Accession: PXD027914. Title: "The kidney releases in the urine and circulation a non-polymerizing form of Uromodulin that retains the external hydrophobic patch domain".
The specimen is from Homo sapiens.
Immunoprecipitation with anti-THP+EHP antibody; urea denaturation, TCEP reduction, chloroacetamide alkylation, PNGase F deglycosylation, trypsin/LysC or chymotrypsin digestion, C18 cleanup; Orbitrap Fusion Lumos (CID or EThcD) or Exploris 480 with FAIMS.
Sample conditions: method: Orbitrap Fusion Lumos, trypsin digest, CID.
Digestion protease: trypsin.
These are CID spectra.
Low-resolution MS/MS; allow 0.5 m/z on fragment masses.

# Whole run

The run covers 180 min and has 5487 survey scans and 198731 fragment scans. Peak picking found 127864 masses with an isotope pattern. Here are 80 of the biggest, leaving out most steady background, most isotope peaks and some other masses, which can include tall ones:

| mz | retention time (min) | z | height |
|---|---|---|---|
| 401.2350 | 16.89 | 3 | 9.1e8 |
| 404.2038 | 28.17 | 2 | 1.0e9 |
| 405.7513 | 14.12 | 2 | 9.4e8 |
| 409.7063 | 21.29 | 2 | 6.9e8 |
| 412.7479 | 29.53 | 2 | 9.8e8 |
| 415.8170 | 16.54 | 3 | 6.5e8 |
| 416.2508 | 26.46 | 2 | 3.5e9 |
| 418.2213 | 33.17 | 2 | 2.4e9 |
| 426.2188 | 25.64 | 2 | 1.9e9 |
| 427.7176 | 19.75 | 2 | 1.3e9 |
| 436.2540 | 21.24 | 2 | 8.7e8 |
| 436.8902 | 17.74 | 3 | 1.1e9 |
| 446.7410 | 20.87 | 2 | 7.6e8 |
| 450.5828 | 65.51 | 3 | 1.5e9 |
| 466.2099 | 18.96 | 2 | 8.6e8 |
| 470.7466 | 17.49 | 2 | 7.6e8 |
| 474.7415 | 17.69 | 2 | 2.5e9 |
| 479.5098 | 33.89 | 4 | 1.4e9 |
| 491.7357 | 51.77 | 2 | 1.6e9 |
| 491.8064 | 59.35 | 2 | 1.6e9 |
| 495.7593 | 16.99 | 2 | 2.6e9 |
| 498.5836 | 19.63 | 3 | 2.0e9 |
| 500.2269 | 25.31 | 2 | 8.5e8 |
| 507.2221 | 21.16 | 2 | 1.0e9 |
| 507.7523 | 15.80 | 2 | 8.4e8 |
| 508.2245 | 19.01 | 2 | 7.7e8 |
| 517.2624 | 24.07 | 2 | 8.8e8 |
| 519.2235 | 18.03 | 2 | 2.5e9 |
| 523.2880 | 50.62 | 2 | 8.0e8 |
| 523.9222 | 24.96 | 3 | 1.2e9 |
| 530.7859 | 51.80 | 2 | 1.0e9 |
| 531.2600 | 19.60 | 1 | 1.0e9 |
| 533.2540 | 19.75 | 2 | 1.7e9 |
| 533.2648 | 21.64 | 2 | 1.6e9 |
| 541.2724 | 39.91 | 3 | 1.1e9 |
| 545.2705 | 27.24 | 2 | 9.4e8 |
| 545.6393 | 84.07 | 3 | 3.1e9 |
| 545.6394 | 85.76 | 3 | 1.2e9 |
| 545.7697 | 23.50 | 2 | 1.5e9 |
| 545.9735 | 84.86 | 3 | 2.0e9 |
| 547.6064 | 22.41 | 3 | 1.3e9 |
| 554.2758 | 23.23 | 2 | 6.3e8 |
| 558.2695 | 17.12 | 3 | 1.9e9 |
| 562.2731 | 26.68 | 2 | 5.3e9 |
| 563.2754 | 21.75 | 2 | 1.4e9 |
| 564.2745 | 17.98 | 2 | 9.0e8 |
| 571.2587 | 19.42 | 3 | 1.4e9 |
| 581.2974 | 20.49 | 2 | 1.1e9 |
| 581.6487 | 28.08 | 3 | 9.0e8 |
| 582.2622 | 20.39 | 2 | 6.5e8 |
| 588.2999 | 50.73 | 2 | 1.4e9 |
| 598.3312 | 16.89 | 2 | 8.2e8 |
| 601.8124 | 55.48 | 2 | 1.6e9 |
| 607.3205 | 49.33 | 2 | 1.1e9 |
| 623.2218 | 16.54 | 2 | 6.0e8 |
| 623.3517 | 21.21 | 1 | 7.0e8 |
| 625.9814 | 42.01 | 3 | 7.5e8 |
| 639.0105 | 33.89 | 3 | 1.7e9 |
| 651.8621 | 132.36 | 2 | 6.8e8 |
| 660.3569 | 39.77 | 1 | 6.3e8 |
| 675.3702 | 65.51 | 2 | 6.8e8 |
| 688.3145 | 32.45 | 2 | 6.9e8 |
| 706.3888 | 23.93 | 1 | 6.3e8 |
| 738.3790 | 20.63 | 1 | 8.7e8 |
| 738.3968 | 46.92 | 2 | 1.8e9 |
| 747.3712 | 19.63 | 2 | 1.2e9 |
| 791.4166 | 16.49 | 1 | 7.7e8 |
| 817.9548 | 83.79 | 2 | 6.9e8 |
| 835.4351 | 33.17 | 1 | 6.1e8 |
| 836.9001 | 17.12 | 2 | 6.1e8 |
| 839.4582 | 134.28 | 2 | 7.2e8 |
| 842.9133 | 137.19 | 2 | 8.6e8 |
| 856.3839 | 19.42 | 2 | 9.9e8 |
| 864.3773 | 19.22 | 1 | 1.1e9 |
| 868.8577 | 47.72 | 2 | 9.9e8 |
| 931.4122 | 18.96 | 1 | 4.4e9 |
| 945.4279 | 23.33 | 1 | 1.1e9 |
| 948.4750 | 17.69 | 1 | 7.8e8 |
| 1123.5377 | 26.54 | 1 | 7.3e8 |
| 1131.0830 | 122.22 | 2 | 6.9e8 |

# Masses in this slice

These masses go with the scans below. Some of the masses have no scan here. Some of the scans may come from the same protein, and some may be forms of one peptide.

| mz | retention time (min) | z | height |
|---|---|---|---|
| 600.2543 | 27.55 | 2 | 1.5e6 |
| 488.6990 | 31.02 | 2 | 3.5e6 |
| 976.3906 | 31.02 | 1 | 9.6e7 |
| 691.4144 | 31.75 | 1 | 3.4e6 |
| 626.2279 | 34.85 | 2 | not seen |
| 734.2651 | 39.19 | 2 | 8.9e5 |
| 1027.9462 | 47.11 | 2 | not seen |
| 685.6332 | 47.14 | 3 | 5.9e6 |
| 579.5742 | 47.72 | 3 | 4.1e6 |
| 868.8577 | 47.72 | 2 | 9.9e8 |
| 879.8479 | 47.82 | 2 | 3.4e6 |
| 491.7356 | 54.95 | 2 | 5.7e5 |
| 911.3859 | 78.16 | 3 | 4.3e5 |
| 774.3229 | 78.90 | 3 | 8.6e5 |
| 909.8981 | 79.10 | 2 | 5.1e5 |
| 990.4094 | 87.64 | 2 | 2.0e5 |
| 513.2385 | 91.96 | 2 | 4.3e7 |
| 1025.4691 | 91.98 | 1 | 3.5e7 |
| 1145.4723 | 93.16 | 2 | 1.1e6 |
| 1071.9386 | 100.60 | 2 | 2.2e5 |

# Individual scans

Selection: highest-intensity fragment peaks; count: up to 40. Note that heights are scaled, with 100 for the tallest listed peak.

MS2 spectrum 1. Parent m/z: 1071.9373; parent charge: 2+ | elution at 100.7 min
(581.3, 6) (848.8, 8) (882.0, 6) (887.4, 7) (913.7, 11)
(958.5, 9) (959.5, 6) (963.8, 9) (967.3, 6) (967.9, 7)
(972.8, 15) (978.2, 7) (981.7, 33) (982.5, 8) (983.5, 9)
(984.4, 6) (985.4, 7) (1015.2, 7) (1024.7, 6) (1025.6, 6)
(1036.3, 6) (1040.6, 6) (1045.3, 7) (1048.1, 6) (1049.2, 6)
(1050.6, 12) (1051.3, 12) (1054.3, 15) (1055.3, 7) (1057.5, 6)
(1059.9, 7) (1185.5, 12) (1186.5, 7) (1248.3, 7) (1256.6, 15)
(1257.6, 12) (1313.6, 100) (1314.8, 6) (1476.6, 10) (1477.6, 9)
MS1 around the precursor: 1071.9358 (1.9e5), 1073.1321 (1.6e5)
Sequence: STEYGEGYAC(+57.02)DTDLRGWY
Estimated probability: 0.90
From: Uromodulin (UMOD, P07911)
Annotation: 581.3 is y4, 887.4 is b8, 913.7 is y15++, 958.5 is b9, 959.5 is b9 isotope, 981.7 is b17++, 1185.5 is y9, 1186.5 is y9 isotope, 1256.6 is y10, 1257.6 is y10 isotope, 1476.6 is y12, 1477.6 is y12 isotope

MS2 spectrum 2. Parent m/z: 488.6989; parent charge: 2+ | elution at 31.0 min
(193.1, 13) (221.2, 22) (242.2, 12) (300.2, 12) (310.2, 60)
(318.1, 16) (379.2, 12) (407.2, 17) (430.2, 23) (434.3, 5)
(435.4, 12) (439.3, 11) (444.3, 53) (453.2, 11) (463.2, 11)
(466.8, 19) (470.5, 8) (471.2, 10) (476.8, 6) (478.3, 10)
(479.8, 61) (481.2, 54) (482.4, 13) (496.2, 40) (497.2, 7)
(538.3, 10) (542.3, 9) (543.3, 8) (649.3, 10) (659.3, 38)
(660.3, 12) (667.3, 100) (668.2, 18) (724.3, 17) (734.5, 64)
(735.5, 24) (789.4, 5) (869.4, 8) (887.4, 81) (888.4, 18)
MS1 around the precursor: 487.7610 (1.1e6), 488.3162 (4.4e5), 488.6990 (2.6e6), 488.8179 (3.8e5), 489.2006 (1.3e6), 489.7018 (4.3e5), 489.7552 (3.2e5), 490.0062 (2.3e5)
Sequence: STEYGEGYA
Estimated probability: 0.99
From: Uromodulin (UMOD, P07911)
Annotation: 300.2 is b3-H2O, 310.2 is y3, 318.1 is b3, 439.3 is y4, 453.2 is a4, 463.2 is b4-H2O, 479.8 is precursor-H2O++, 481.2 is b4, 496.2 is y5, 497.2 is y5 isotope, 538.3 is b5, 649.3 is b6-H2O, 659.3 is y6, 660.3 is y6 isotope, 667.3 is b6, 668.2 is b6 isotope, 724.3 is b7, 869.4 is b8-H2O, 887.4 is b8, 888.4 is b8 isotope

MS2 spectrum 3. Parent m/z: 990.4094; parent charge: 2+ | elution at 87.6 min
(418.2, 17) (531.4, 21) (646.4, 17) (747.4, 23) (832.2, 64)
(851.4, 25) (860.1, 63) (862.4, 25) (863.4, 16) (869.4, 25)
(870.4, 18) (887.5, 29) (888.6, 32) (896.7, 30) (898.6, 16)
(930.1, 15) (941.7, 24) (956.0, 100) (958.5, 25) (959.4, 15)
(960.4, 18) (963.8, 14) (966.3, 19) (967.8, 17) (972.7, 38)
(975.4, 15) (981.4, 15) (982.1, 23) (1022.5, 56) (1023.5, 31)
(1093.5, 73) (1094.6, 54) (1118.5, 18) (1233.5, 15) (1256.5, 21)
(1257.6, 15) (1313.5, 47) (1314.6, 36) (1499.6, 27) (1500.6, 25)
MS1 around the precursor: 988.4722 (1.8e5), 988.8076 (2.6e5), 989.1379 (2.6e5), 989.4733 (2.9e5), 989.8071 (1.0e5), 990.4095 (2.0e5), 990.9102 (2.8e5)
Compared with scan 1, this peptide measures about 163.06 Da lighter. Recurring here: that scan's b8 and b9. Shifted by that mass, divided by the ion's charge: scan 1's y4 to 418.2 (y3 here), y9 to 1022.5 (y8 here), y10 to 1093.5 (y9 here), y12 to 1313.5 (y11 here), y15++ to 832.2 (y14++ here).
Sequence: STEYGEGYAC(+57.02)DTDLRGW
Estimated probability: 0.99
From: Uromodulin (UMOD, P07911)
Annotation: 418.2 is y3, 531.4 is y4, 646.4 is y5, 747.4 is y6, 832.2 is y14++, 860.1 is b15++, 862.4 is y7, 863.4 is y7 isotope, 869.4 is b8-H2O, 887.5 is b8, 888.6 is b16++, 896.7 is y15++, 958.5 is b9, 959.4 is b9 isotope, 981.4 is precursor-H2O++, 1022.5 is y8, 1023.5 is y8 isotope, 1093.5 is y9, 1094.6 is y9 isotope, 1118.5 is b10, 1233.5 is b11, 1256.5 is y10, 1257.6 is y10 isotope, 1313.5 is y11, 1314.6 is y11 isotope, 1499.6 is y13, 1500.6 is y13 isotope

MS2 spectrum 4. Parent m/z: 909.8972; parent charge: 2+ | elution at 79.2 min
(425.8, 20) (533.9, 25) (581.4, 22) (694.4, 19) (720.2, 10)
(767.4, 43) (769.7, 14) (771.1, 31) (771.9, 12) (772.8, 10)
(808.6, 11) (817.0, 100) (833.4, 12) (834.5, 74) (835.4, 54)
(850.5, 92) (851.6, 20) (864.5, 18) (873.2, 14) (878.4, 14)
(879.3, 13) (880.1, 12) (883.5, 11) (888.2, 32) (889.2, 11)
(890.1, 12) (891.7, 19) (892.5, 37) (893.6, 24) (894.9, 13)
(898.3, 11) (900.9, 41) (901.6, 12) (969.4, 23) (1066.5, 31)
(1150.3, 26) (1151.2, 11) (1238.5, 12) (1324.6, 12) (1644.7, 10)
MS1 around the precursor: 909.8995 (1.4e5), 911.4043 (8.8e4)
Sequence: GEGYAC(+57.02)DTDLRGWYR
Estimated probability: 0.90
From: Uromodulin (UMOD, P07911)
Annotation: 533.9 is y8++, 581.4 is y4, 817.0 is y13++, 833.4 is y6-NH3, 850.5 is y6, 851.6 is y6 isotope, 900.9 is precursor-H2O++, 969.4 is b9, 1066.5 is y8, 1238.5 is b11, 1324.6 is y10-NH3, 1644.7 is b14

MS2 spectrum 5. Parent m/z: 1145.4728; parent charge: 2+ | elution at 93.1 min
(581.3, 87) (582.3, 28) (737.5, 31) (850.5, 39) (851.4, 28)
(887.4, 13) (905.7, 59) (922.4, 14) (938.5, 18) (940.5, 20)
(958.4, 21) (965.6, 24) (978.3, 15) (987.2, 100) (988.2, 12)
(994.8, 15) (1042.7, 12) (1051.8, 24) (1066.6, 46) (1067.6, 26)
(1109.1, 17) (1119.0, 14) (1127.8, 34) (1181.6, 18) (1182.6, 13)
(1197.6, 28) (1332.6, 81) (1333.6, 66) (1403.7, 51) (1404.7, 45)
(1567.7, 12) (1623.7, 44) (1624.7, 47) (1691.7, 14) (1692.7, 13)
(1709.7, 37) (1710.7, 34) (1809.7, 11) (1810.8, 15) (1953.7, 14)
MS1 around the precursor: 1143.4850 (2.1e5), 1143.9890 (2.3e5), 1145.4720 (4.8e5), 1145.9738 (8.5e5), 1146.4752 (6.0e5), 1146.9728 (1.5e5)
Against scan 1, this peptide measures about 147.07 Da heavier. The peaks in common include scan 1's b8 and b9. Moved by the same mass, divided by the ion's charge: scan 1's y9 to 1332.6 (y10 here), y10 to 1403.7 (y11 here), y12 to 1623.7 (y13 here), y15++ to 987.2 (y16++ here).
Sequence: STEYGEGYAC(+47.98)DTDLRGWYR
Estimated probability: 0.90
From: Uromodulin (UMOD, P07911)
Annotation: 581.3 is y4, 582.3 is y4 isotope, 737.5 is y5, 850.5 is y6, 887.4 is b8, 905.7 is y15++, 940.5 is b9-H2O, 958.4 is b9, 965.6 is y7, 987.2 is y16++, 1042.7 is y17-H2O++, 1051.8 is y17++, 1066.6 is y8, 1067.6 is y8 isotope, 1181.6 is y9, 1182.6 is y9 isotope, 1332.6 is y10, 1333.6 is y10 isotope, 1403.7 is y11, 1404.7 is y11 isotope, 1623.7 is y13, 1624.7 is y13 isotope, 1691.7 is b15-H2O, 1692.7 is b15-H2O isotope, 1709.7 is b15, 1710.7 is b15 isotope, 1809.7 is y15, 1810.8 is y15 isotope

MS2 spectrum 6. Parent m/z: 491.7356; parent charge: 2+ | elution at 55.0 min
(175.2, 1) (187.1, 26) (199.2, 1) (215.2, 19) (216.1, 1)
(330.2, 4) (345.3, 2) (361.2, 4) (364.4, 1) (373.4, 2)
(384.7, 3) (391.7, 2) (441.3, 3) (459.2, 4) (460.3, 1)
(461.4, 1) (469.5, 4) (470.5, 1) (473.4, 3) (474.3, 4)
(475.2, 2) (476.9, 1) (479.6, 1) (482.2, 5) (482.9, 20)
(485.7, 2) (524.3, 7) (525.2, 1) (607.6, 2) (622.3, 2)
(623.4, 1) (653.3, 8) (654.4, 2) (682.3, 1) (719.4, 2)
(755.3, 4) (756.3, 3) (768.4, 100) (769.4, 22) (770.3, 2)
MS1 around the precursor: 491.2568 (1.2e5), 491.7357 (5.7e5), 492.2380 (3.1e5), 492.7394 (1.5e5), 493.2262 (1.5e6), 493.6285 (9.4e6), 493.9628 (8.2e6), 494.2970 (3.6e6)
Sequence: TLDEYWR
Estimated probability: 0.99
From: Uromodulin (UMOD, P07911)
Annotation: 175.2 is y1, 187.1 is a2, 215.2 is b2, 330.2 is b3, 361.2 is y2, 384.7 is y5++, 459.2 is b4, 460.3 is b4 isotope, 482.9 is precursor-H2O++, 524.3 is y3, 525.2 is y3 isotope, 622.3 is b5, 653.3 is y4, 654.4 is y4 isotope, 768.4 is y5, 769.4 is y5 isotope

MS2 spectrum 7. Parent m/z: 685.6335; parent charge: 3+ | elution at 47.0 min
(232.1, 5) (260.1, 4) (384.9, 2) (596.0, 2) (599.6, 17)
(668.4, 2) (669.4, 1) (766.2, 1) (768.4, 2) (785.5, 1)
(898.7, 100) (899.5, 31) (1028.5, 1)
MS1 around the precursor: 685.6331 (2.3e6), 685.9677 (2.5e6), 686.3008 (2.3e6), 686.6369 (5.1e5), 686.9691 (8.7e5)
Sequence: C(+57.02)VPEGDALVC(+57.02)ADPC(+57.02)QAHR
Estimated probability: 0.60
From: Uromodulin (UMOD, P07911), if the peptide is right
Annotation: 232.1 is a2, 260.1 is b2, 384.9 is y6++, 599.6 is y16+++, 768.4 is y6, 898.7 is y16++

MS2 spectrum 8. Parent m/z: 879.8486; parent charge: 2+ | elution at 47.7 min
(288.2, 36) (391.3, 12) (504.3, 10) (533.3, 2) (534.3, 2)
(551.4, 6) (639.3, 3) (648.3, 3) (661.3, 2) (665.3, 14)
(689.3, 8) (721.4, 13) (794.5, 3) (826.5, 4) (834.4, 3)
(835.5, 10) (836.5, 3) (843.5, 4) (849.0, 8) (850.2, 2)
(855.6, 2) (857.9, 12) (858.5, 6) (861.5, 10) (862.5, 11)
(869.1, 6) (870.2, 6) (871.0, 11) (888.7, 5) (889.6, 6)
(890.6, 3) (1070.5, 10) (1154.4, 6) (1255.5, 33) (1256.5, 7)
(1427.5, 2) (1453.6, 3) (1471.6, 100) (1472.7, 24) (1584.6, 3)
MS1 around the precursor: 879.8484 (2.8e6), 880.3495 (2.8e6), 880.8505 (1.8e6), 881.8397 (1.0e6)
Sequence: not identified

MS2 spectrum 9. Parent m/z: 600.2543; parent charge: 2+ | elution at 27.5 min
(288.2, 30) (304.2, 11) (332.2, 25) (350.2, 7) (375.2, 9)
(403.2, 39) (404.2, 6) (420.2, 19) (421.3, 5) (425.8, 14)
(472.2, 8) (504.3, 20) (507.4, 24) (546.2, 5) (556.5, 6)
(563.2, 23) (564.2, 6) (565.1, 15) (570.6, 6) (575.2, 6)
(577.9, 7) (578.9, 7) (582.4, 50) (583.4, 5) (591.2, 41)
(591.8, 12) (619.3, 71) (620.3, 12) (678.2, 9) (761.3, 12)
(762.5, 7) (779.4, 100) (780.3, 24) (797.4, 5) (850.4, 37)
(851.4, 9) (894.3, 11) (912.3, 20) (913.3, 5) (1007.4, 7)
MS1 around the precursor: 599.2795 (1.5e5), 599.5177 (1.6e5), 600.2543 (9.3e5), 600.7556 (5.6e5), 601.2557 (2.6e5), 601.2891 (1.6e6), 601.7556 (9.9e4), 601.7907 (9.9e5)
Sequence: EGYAC(+57.02)DTDLR
Estimated probability: 0.99
From: Uromodulin (UMOD, P07911)
Annotation: 288.2 is y2, 332.2 is b3-H2O, 350.2 is b3, 403.2 is y3 or b4-H2O, 425.8 is y7++, 504.3 is y4, 507.4 is y8++, 563.2 is b5-H2O, 564.2 is b5-H2O isotope, 591.2 is precursor-H2O++, 619.3 is y5, 620.3 is y5 isotope, 678.2 is b6-H2O, 761.3 is y6-H2O, 762.5 is y6-H2O isotope, 779.4 is y6, 780.3 is y6 isotope, 797.4 is b7, 850.4 is y7, 851.4 is y7 isotope, 894.3 is b8-H2O, 912.3 is b8, 913.3 is b8 isotope, 1007.4 is b9-H2O

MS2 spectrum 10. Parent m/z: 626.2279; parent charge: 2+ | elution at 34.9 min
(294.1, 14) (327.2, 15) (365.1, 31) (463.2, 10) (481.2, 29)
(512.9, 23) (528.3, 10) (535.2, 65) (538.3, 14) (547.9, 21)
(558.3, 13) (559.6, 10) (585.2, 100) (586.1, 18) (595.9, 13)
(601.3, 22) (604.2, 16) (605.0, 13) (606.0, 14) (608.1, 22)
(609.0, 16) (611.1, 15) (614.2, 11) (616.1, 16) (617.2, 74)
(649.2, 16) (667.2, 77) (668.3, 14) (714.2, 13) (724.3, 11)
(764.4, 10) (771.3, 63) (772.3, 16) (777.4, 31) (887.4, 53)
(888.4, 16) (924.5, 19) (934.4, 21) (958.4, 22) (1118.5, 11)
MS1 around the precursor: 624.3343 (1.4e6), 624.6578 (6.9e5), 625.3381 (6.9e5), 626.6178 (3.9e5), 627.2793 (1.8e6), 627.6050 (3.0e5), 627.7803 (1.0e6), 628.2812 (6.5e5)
Against scan 2, the neutral mass is about 275.06 Da heavier. Recurring here: scan 2's b4, b5, b6, b7 and b8. Moved by the same mass: scan 2's y3 to 585.2 (y5 here), y4 to 714.2 (y6 here), y5 to 771.3 (y7 here), y6 to 934.4 (y8 here).
Sequence: STEYGEGYAC(+57.02)D
Estimated probability: 0.99
From: Uromodulin (UMOD, P07911)
Annotation: 294.1 is y2, 365.1 is y3, 463.2 is b4-H2O, 481.2 is b4, 528.3 is y4, 538.3 is b5, 585.2 is y5, 586.1 is y5 isotope, 617.2 is precursor-H2O++, 649.2 is b6-H2O, 667.2 is b6, 668.3 is b6 isotope, 714.2 is y6, 724.3 is b7, 771.3 is y7, 772.3 is y7 isotope, 887.4 is b8, 888.4 is b8 isotope, 934.4 is y8, 958.4 is b9, 1118.5 is b10

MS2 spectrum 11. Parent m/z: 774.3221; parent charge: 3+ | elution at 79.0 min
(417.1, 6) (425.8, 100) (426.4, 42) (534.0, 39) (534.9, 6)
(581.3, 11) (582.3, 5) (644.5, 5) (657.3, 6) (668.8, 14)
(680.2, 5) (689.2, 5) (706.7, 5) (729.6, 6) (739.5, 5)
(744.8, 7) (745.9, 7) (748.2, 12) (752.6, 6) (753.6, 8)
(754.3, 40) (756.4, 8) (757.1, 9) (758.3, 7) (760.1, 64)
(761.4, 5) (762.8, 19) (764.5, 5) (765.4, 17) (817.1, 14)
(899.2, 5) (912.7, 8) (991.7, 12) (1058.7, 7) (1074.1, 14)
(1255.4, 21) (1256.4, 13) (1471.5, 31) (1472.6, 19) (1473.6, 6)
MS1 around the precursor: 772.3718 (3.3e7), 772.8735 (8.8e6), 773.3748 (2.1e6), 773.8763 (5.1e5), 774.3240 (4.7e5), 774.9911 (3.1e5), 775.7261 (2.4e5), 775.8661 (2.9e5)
Compared with scan 4, this peptide measures about 502.16 Da heavier. Shared peaks include that scan's y4, y8++ and y13++. Shifted by that mass: scan 4's b9 to 1471.5 (b13 here).
Sequence: STEYGEGYAC(+57.02)DTDLRGWYR plus a sodium ion in place of a proton (+21.982 Da), site not determined
Estimated probability: 0.90
From: Uromodulin (UMOD, P07911)
Annotation: 425.8 is y6++, 534.0 is y8++, 581.3 is y4, 582.3 is y4 isotope, 689.2 is b6, 706.7 is y11++, 817.1 is y13++, 899.2 is b16++, 991.7 is y16++, 1074.1 is b18++, 1255.4 is b11, 1256.4 is b11 isotope, 1471.5 is b13, 1472.6 is b13 isotope

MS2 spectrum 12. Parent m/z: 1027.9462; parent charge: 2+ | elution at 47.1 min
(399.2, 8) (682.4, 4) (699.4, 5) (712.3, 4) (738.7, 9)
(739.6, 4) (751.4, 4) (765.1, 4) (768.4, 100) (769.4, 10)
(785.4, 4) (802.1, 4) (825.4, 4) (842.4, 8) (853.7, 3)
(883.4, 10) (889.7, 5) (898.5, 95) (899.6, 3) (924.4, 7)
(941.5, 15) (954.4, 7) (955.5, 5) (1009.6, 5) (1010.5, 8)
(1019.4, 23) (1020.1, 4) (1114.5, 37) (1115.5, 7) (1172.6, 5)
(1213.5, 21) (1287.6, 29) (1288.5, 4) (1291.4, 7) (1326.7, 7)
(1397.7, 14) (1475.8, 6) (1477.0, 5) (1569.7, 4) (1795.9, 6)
Sequence: C(+57.02)VPEGDALVC(+57.02)ADPC(+57.02)QAHR
Estimated probability: 0.99
From: Uromodulin (UMOD, P07911)
Annotation: 699.4 is y12++, 712.3 is b7-NH3, 751.4 is y6-NH3, 768.4 is y6, 769.4 is y6 isotope, 785.4 is y14++, 825.4 is b8-NH3, 842.4 is b8, 883.4 is y7, 898.5 is y16++, 924.4 is b9-NH3, 941.5 is b9, 954.4 is y8, 955.5 is y8 isotope, 1114.5 is y9, 1115.5 is y9 isotope, 1172.6 is b11, 1213.5 is y10, 1287.6 is b12, 1288.5 is b12 isotope, 1326.7 is y11, 1397.7 is y12, 1569.7 is y14, 1795.9 is y16

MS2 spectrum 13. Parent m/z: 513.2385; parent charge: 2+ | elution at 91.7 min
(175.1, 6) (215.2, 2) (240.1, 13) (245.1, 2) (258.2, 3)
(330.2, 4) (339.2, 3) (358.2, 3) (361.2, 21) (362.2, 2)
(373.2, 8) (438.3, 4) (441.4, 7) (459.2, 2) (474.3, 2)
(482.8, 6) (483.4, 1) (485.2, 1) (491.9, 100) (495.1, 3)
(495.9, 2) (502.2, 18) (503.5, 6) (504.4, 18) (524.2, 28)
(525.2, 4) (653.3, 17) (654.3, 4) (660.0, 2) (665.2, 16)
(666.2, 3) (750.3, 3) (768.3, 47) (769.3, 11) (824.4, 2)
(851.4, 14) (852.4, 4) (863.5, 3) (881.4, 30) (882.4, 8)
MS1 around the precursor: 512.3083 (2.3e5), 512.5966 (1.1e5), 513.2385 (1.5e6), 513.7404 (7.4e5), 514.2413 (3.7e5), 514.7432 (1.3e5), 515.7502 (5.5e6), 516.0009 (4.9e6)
Relative to scan 6, this peptide measures about 43.01 Da heavier. Shared peaks include scan 6's y1, y2, y3, y4 and y5. Shifted by that mass: scan 6's b2 to 258.2, b3 to 373.2, b4 to 502.2, b5 to 665.2.
Sequence: (+43.01)-TLDEYWR
Estimated probability: 0.90
From: Uromodulin (UMOD, P07911)
Annotation: 175.1 is y1, 240.1 is b2-H2O, 258.2 is b2, 361.2 is y2, 362.2 is y2 isotope, 373.2 is b3, 441.4 is y6++, 502.2 is b4, 504.4 is precursor-H2O++, 524.2 is y3, 525.2 is y3 isotope, 653.3 is y4, 654.3 is y4 isotope, 665.2 is b5, 666.2 is b5 isotope, 750.3 is y5-H2O, 768.3 is y5, 769.3 is y5 isotope, 851.4 is b6, 852.4 is b6 isotope, 863.5 is y6-H2O, 881.4 is y6, 882.4 is y6 isotope

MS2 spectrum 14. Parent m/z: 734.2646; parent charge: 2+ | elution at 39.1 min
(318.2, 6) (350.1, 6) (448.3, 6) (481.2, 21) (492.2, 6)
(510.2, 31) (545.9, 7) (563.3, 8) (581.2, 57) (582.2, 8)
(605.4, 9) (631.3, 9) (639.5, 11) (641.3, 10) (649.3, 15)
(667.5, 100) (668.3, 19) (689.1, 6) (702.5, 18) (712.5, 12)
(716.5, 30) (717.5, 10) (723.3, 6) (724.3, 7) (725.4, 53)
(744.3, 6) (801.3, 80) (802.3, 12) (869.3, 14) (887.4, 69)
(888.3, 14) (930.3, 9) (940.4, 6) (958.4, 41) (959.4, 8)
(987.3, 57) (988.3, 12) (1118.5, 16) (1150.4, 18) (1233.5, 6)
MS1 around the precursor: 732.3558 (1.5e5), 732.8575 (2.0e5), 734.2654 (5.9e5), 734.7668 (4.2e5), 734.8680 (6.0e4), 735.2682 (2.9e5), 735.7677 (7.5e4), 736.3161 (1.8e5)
Against scan 10, this peptide measures about 216.07 Da heavier. The peaks in common include that scan's b4, b7, b8, b9 and b10. Shifted by that mass: that scan's y2 to 510.2 (y4 here), y3 to 581.2 (y5 here), y4 to 744.3 (y6 here), y5 to 801.3 (y7 here), y6 to 930.3 (y8 here).
Sequence: STEYGEGYAC(+57.02)DTD
Estimated probability: 0.99
From: Uromodulin (UMOD, P07911)
Annotation: 318.2 is b3, 350.1 is y3, 481.2 is b4, 492.2 is y4-H2O, 510.2 is y4, 563.3 is y5-H2O, 581.2 is y5, 582.2 is y5 isotope, 649.3 is b6-H2O, 724.3 is b7, 725.4 is precursor-H2O++, 744.3 is y6, 801.3 is y7, 802.3 is y7 isotope, 869.3 is b8-H2O, 887.4 is b8, 888.3 is b8 isotope, 930.3 is y8, 940.4 is b9-H2O, 958.4 is b9, 959.4 is b9 isotope, 987.3 is y9, 988.3 is y9 isotope, 1118.5 is b10, 1150.4 is y10, 1233.5 is b11

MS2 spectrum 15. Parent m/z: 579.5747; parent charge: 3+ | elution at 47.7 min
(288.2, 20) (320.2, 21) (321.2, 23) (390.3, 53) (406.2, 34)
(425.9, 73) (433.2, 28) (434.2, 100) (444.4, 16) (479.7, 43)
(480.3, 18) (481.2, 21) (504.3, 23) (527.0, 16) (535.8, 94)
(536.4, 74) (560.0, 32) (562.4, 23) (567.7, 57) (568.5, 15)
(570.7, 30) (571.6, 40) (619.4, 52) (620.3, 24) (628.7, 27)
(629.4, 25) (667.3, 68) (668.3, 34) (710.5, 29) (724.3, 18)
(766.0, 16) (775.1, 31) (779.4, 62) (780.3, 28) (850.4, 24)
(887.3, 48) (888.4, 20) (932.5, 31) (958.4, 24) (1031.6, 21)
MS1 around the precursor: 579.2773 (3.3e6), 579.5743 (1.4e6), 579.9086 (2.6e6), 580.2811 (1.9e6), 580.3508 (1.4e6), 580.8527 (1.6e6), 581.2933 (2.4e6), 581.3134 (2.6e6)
Against scan 3, the neutral mass is about 243.10 Da lighter. Shared peaks include scan 3's b8 and b9. Moved by the same mass: that scan's y4 to 288.2 (y2 here), y6 to 504.3 (y4 here), y7 to 619.4 (y5 here), y8 to 779.4 (y6 here), y9 to 850.4 (y7 here).
Sequence: STEYGEGYAC(+57.02)DTDLR
Estimated probability: 0.99
From: Uromodulin (UMOD, P07911)
Annotation: 288.2 is y2, 390.3 is y6++, 425.9 is y7++, 444.4 is b8++, 479.7 is b9++, 481.2 is b4, 504.3 is y4, 527.0 is y9-H2O++, 535.8 is y9++, 560.0 is b10++, 619.4 is y5, 620.3 is y5 isotope, 628.7 is y11++, 667.3 is b6, 668.3 is b6 isotope, 710.5 is y12++, 724.3 is b7, 766.0 is y13-H2O++, 775.1 is y13++, 779.4 is y6, 780.3 is y6 isotope, 850.4 is y7, 887.3 is b8, 888.4 is b8 isotope, 958.4 is b9

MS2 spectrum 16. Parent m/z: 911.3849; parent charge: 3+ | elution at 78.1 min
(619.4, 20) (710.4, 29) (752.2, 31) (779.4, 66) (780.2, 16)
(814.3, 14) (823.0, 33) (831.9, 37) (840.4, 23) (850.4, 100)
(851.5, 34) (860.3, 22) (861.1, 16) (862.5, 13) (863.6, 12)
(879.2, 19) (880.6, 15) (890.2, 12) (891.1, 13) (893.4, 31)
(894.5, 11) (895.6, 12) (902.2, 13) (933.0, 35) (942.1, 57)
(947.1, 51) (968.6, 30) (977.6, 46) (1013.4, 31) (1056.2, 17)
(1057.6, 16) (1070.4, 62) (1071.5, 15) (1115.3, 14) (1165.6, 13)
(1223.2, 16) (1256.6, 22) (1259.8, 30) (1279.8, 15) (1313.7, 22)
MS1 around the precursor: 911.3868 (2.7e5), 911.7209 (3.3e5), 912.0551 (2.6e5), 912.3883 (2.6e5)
Relative to scan 15, the neutral mass is about 995.43 Da heavier. The peaks in common include scan 15's y5, y6, y7 and y12++. Shifted by that mass, divided by the ion's charge: scan 15's b8++ to 942.1 (b15++ here), b9++ to 977.6 (b16++ here), b10++ to 1057.6 (b17++ here).
Sequence: TLDEYW(+31.99)RSTEYGEGYAC(+57.02)DTDLR
Estimated probability: 0.85
From: Uromodulin (UMOD, P07911)
Annotation: 619.4 is y5, 710.4 is y12++, 779.4 is y6, 780.2 is y6 isotope, 823.0 is b13-H2O++, 831.9 is b13++, 840.4 is b6, 850.4 is y7, 851.5 is y7 isotope, 933.0 is b15-H2O++, 942.1 is b15++, 947.1 is y16++, 968.6 is b16-H2O++ or a7, 977.6 is b16++, 1013.4 is y8, 1056.2 is y17++, 1057.6 is b17++, 1070.4 is y9, 1071.5 is y9 isotope, 1115.3 is b18++, 1165.6 is b19++, 1223.2 is b20++, 1256.6 is y11, 1259.8 is y20++, 1279.8 is b21++, 1313.7 is b10

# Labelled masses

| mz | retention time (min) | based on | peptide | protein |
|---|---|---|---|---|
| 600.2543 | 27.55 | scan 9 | EGYAC(+57.02)DTDLR | UMOD |
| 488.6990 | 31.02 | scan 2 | STEYGEGYA | UMOD |
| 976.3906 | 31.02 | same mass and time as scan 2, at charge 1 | STEYGEGYA | UMOD |
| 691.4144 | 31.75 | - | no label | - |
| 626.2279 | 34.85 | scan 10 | STEYGEGYAC(+57.02)D | UMOD |
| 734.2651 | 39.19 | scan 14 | STEYGEGYAC(+57.02)DTD | UMOD |
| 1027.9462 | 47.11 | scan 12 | C(+57.02)VPEGDALVC(+57.02)ADPC(+57.02)QAHR | UMOD |
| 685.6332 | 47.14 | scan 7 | C(+57.02)VPEGDALVC(+57.02)ADPC(+57.02)QAHR (uncertain) | UMOD, if the peptide is right |
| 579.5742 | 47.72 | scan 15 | STEYGEGYAC(+57.02)DTDLR | UMOD |
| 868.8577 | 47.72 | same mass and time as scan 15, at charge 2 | STEYGEGYAC(+57.02)DTDLR | UMOD |
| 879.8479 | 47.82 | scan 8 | no label | - |
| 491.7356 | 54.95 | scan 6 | TLDEYWR | UMOD |
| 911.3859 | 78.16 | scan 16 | TLDEYW(+31.99)RSTEYGEGYAC(+57.02)DTDLR | UMOD |
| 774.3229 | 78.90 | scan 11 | STEYGEGYAC(+57.02)DTDLRGWYR, carrying a sodium ion in place of a proton (+21.982 Da) at an undetermined site | UMOD |
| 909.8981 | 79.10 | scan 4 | GEGYAC(+57.02)DTDLRGWYR | UMOD |
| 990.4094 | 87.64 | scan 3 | STEYGEGYAC(+57.02)DTDLRGW | UMOD |
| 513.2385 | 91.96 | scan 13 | (+43.01)-TLDEYWR | UMOD |
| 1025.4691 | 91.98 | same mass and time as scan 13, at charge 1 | (+43.01)-TLDEYWR | UMOD |
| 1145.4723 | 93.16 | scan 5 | STEYGEGYAC(+47.98)DTDLRGWYR | UMOD |
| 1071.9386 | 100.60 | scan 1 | STEYGEGYAC(+57.02)DTDLRGWY | UMOD |

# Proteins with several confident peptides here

- Scans 1, 2, 3, 4, 5, 6, 9, 10, 11, 12, 13, 14, 15 and 16: 12 peptides of Uromodulin (UMOD, P07911). These scans cover residues 161-204 of its 640 residues. Scan 7 may belong here too.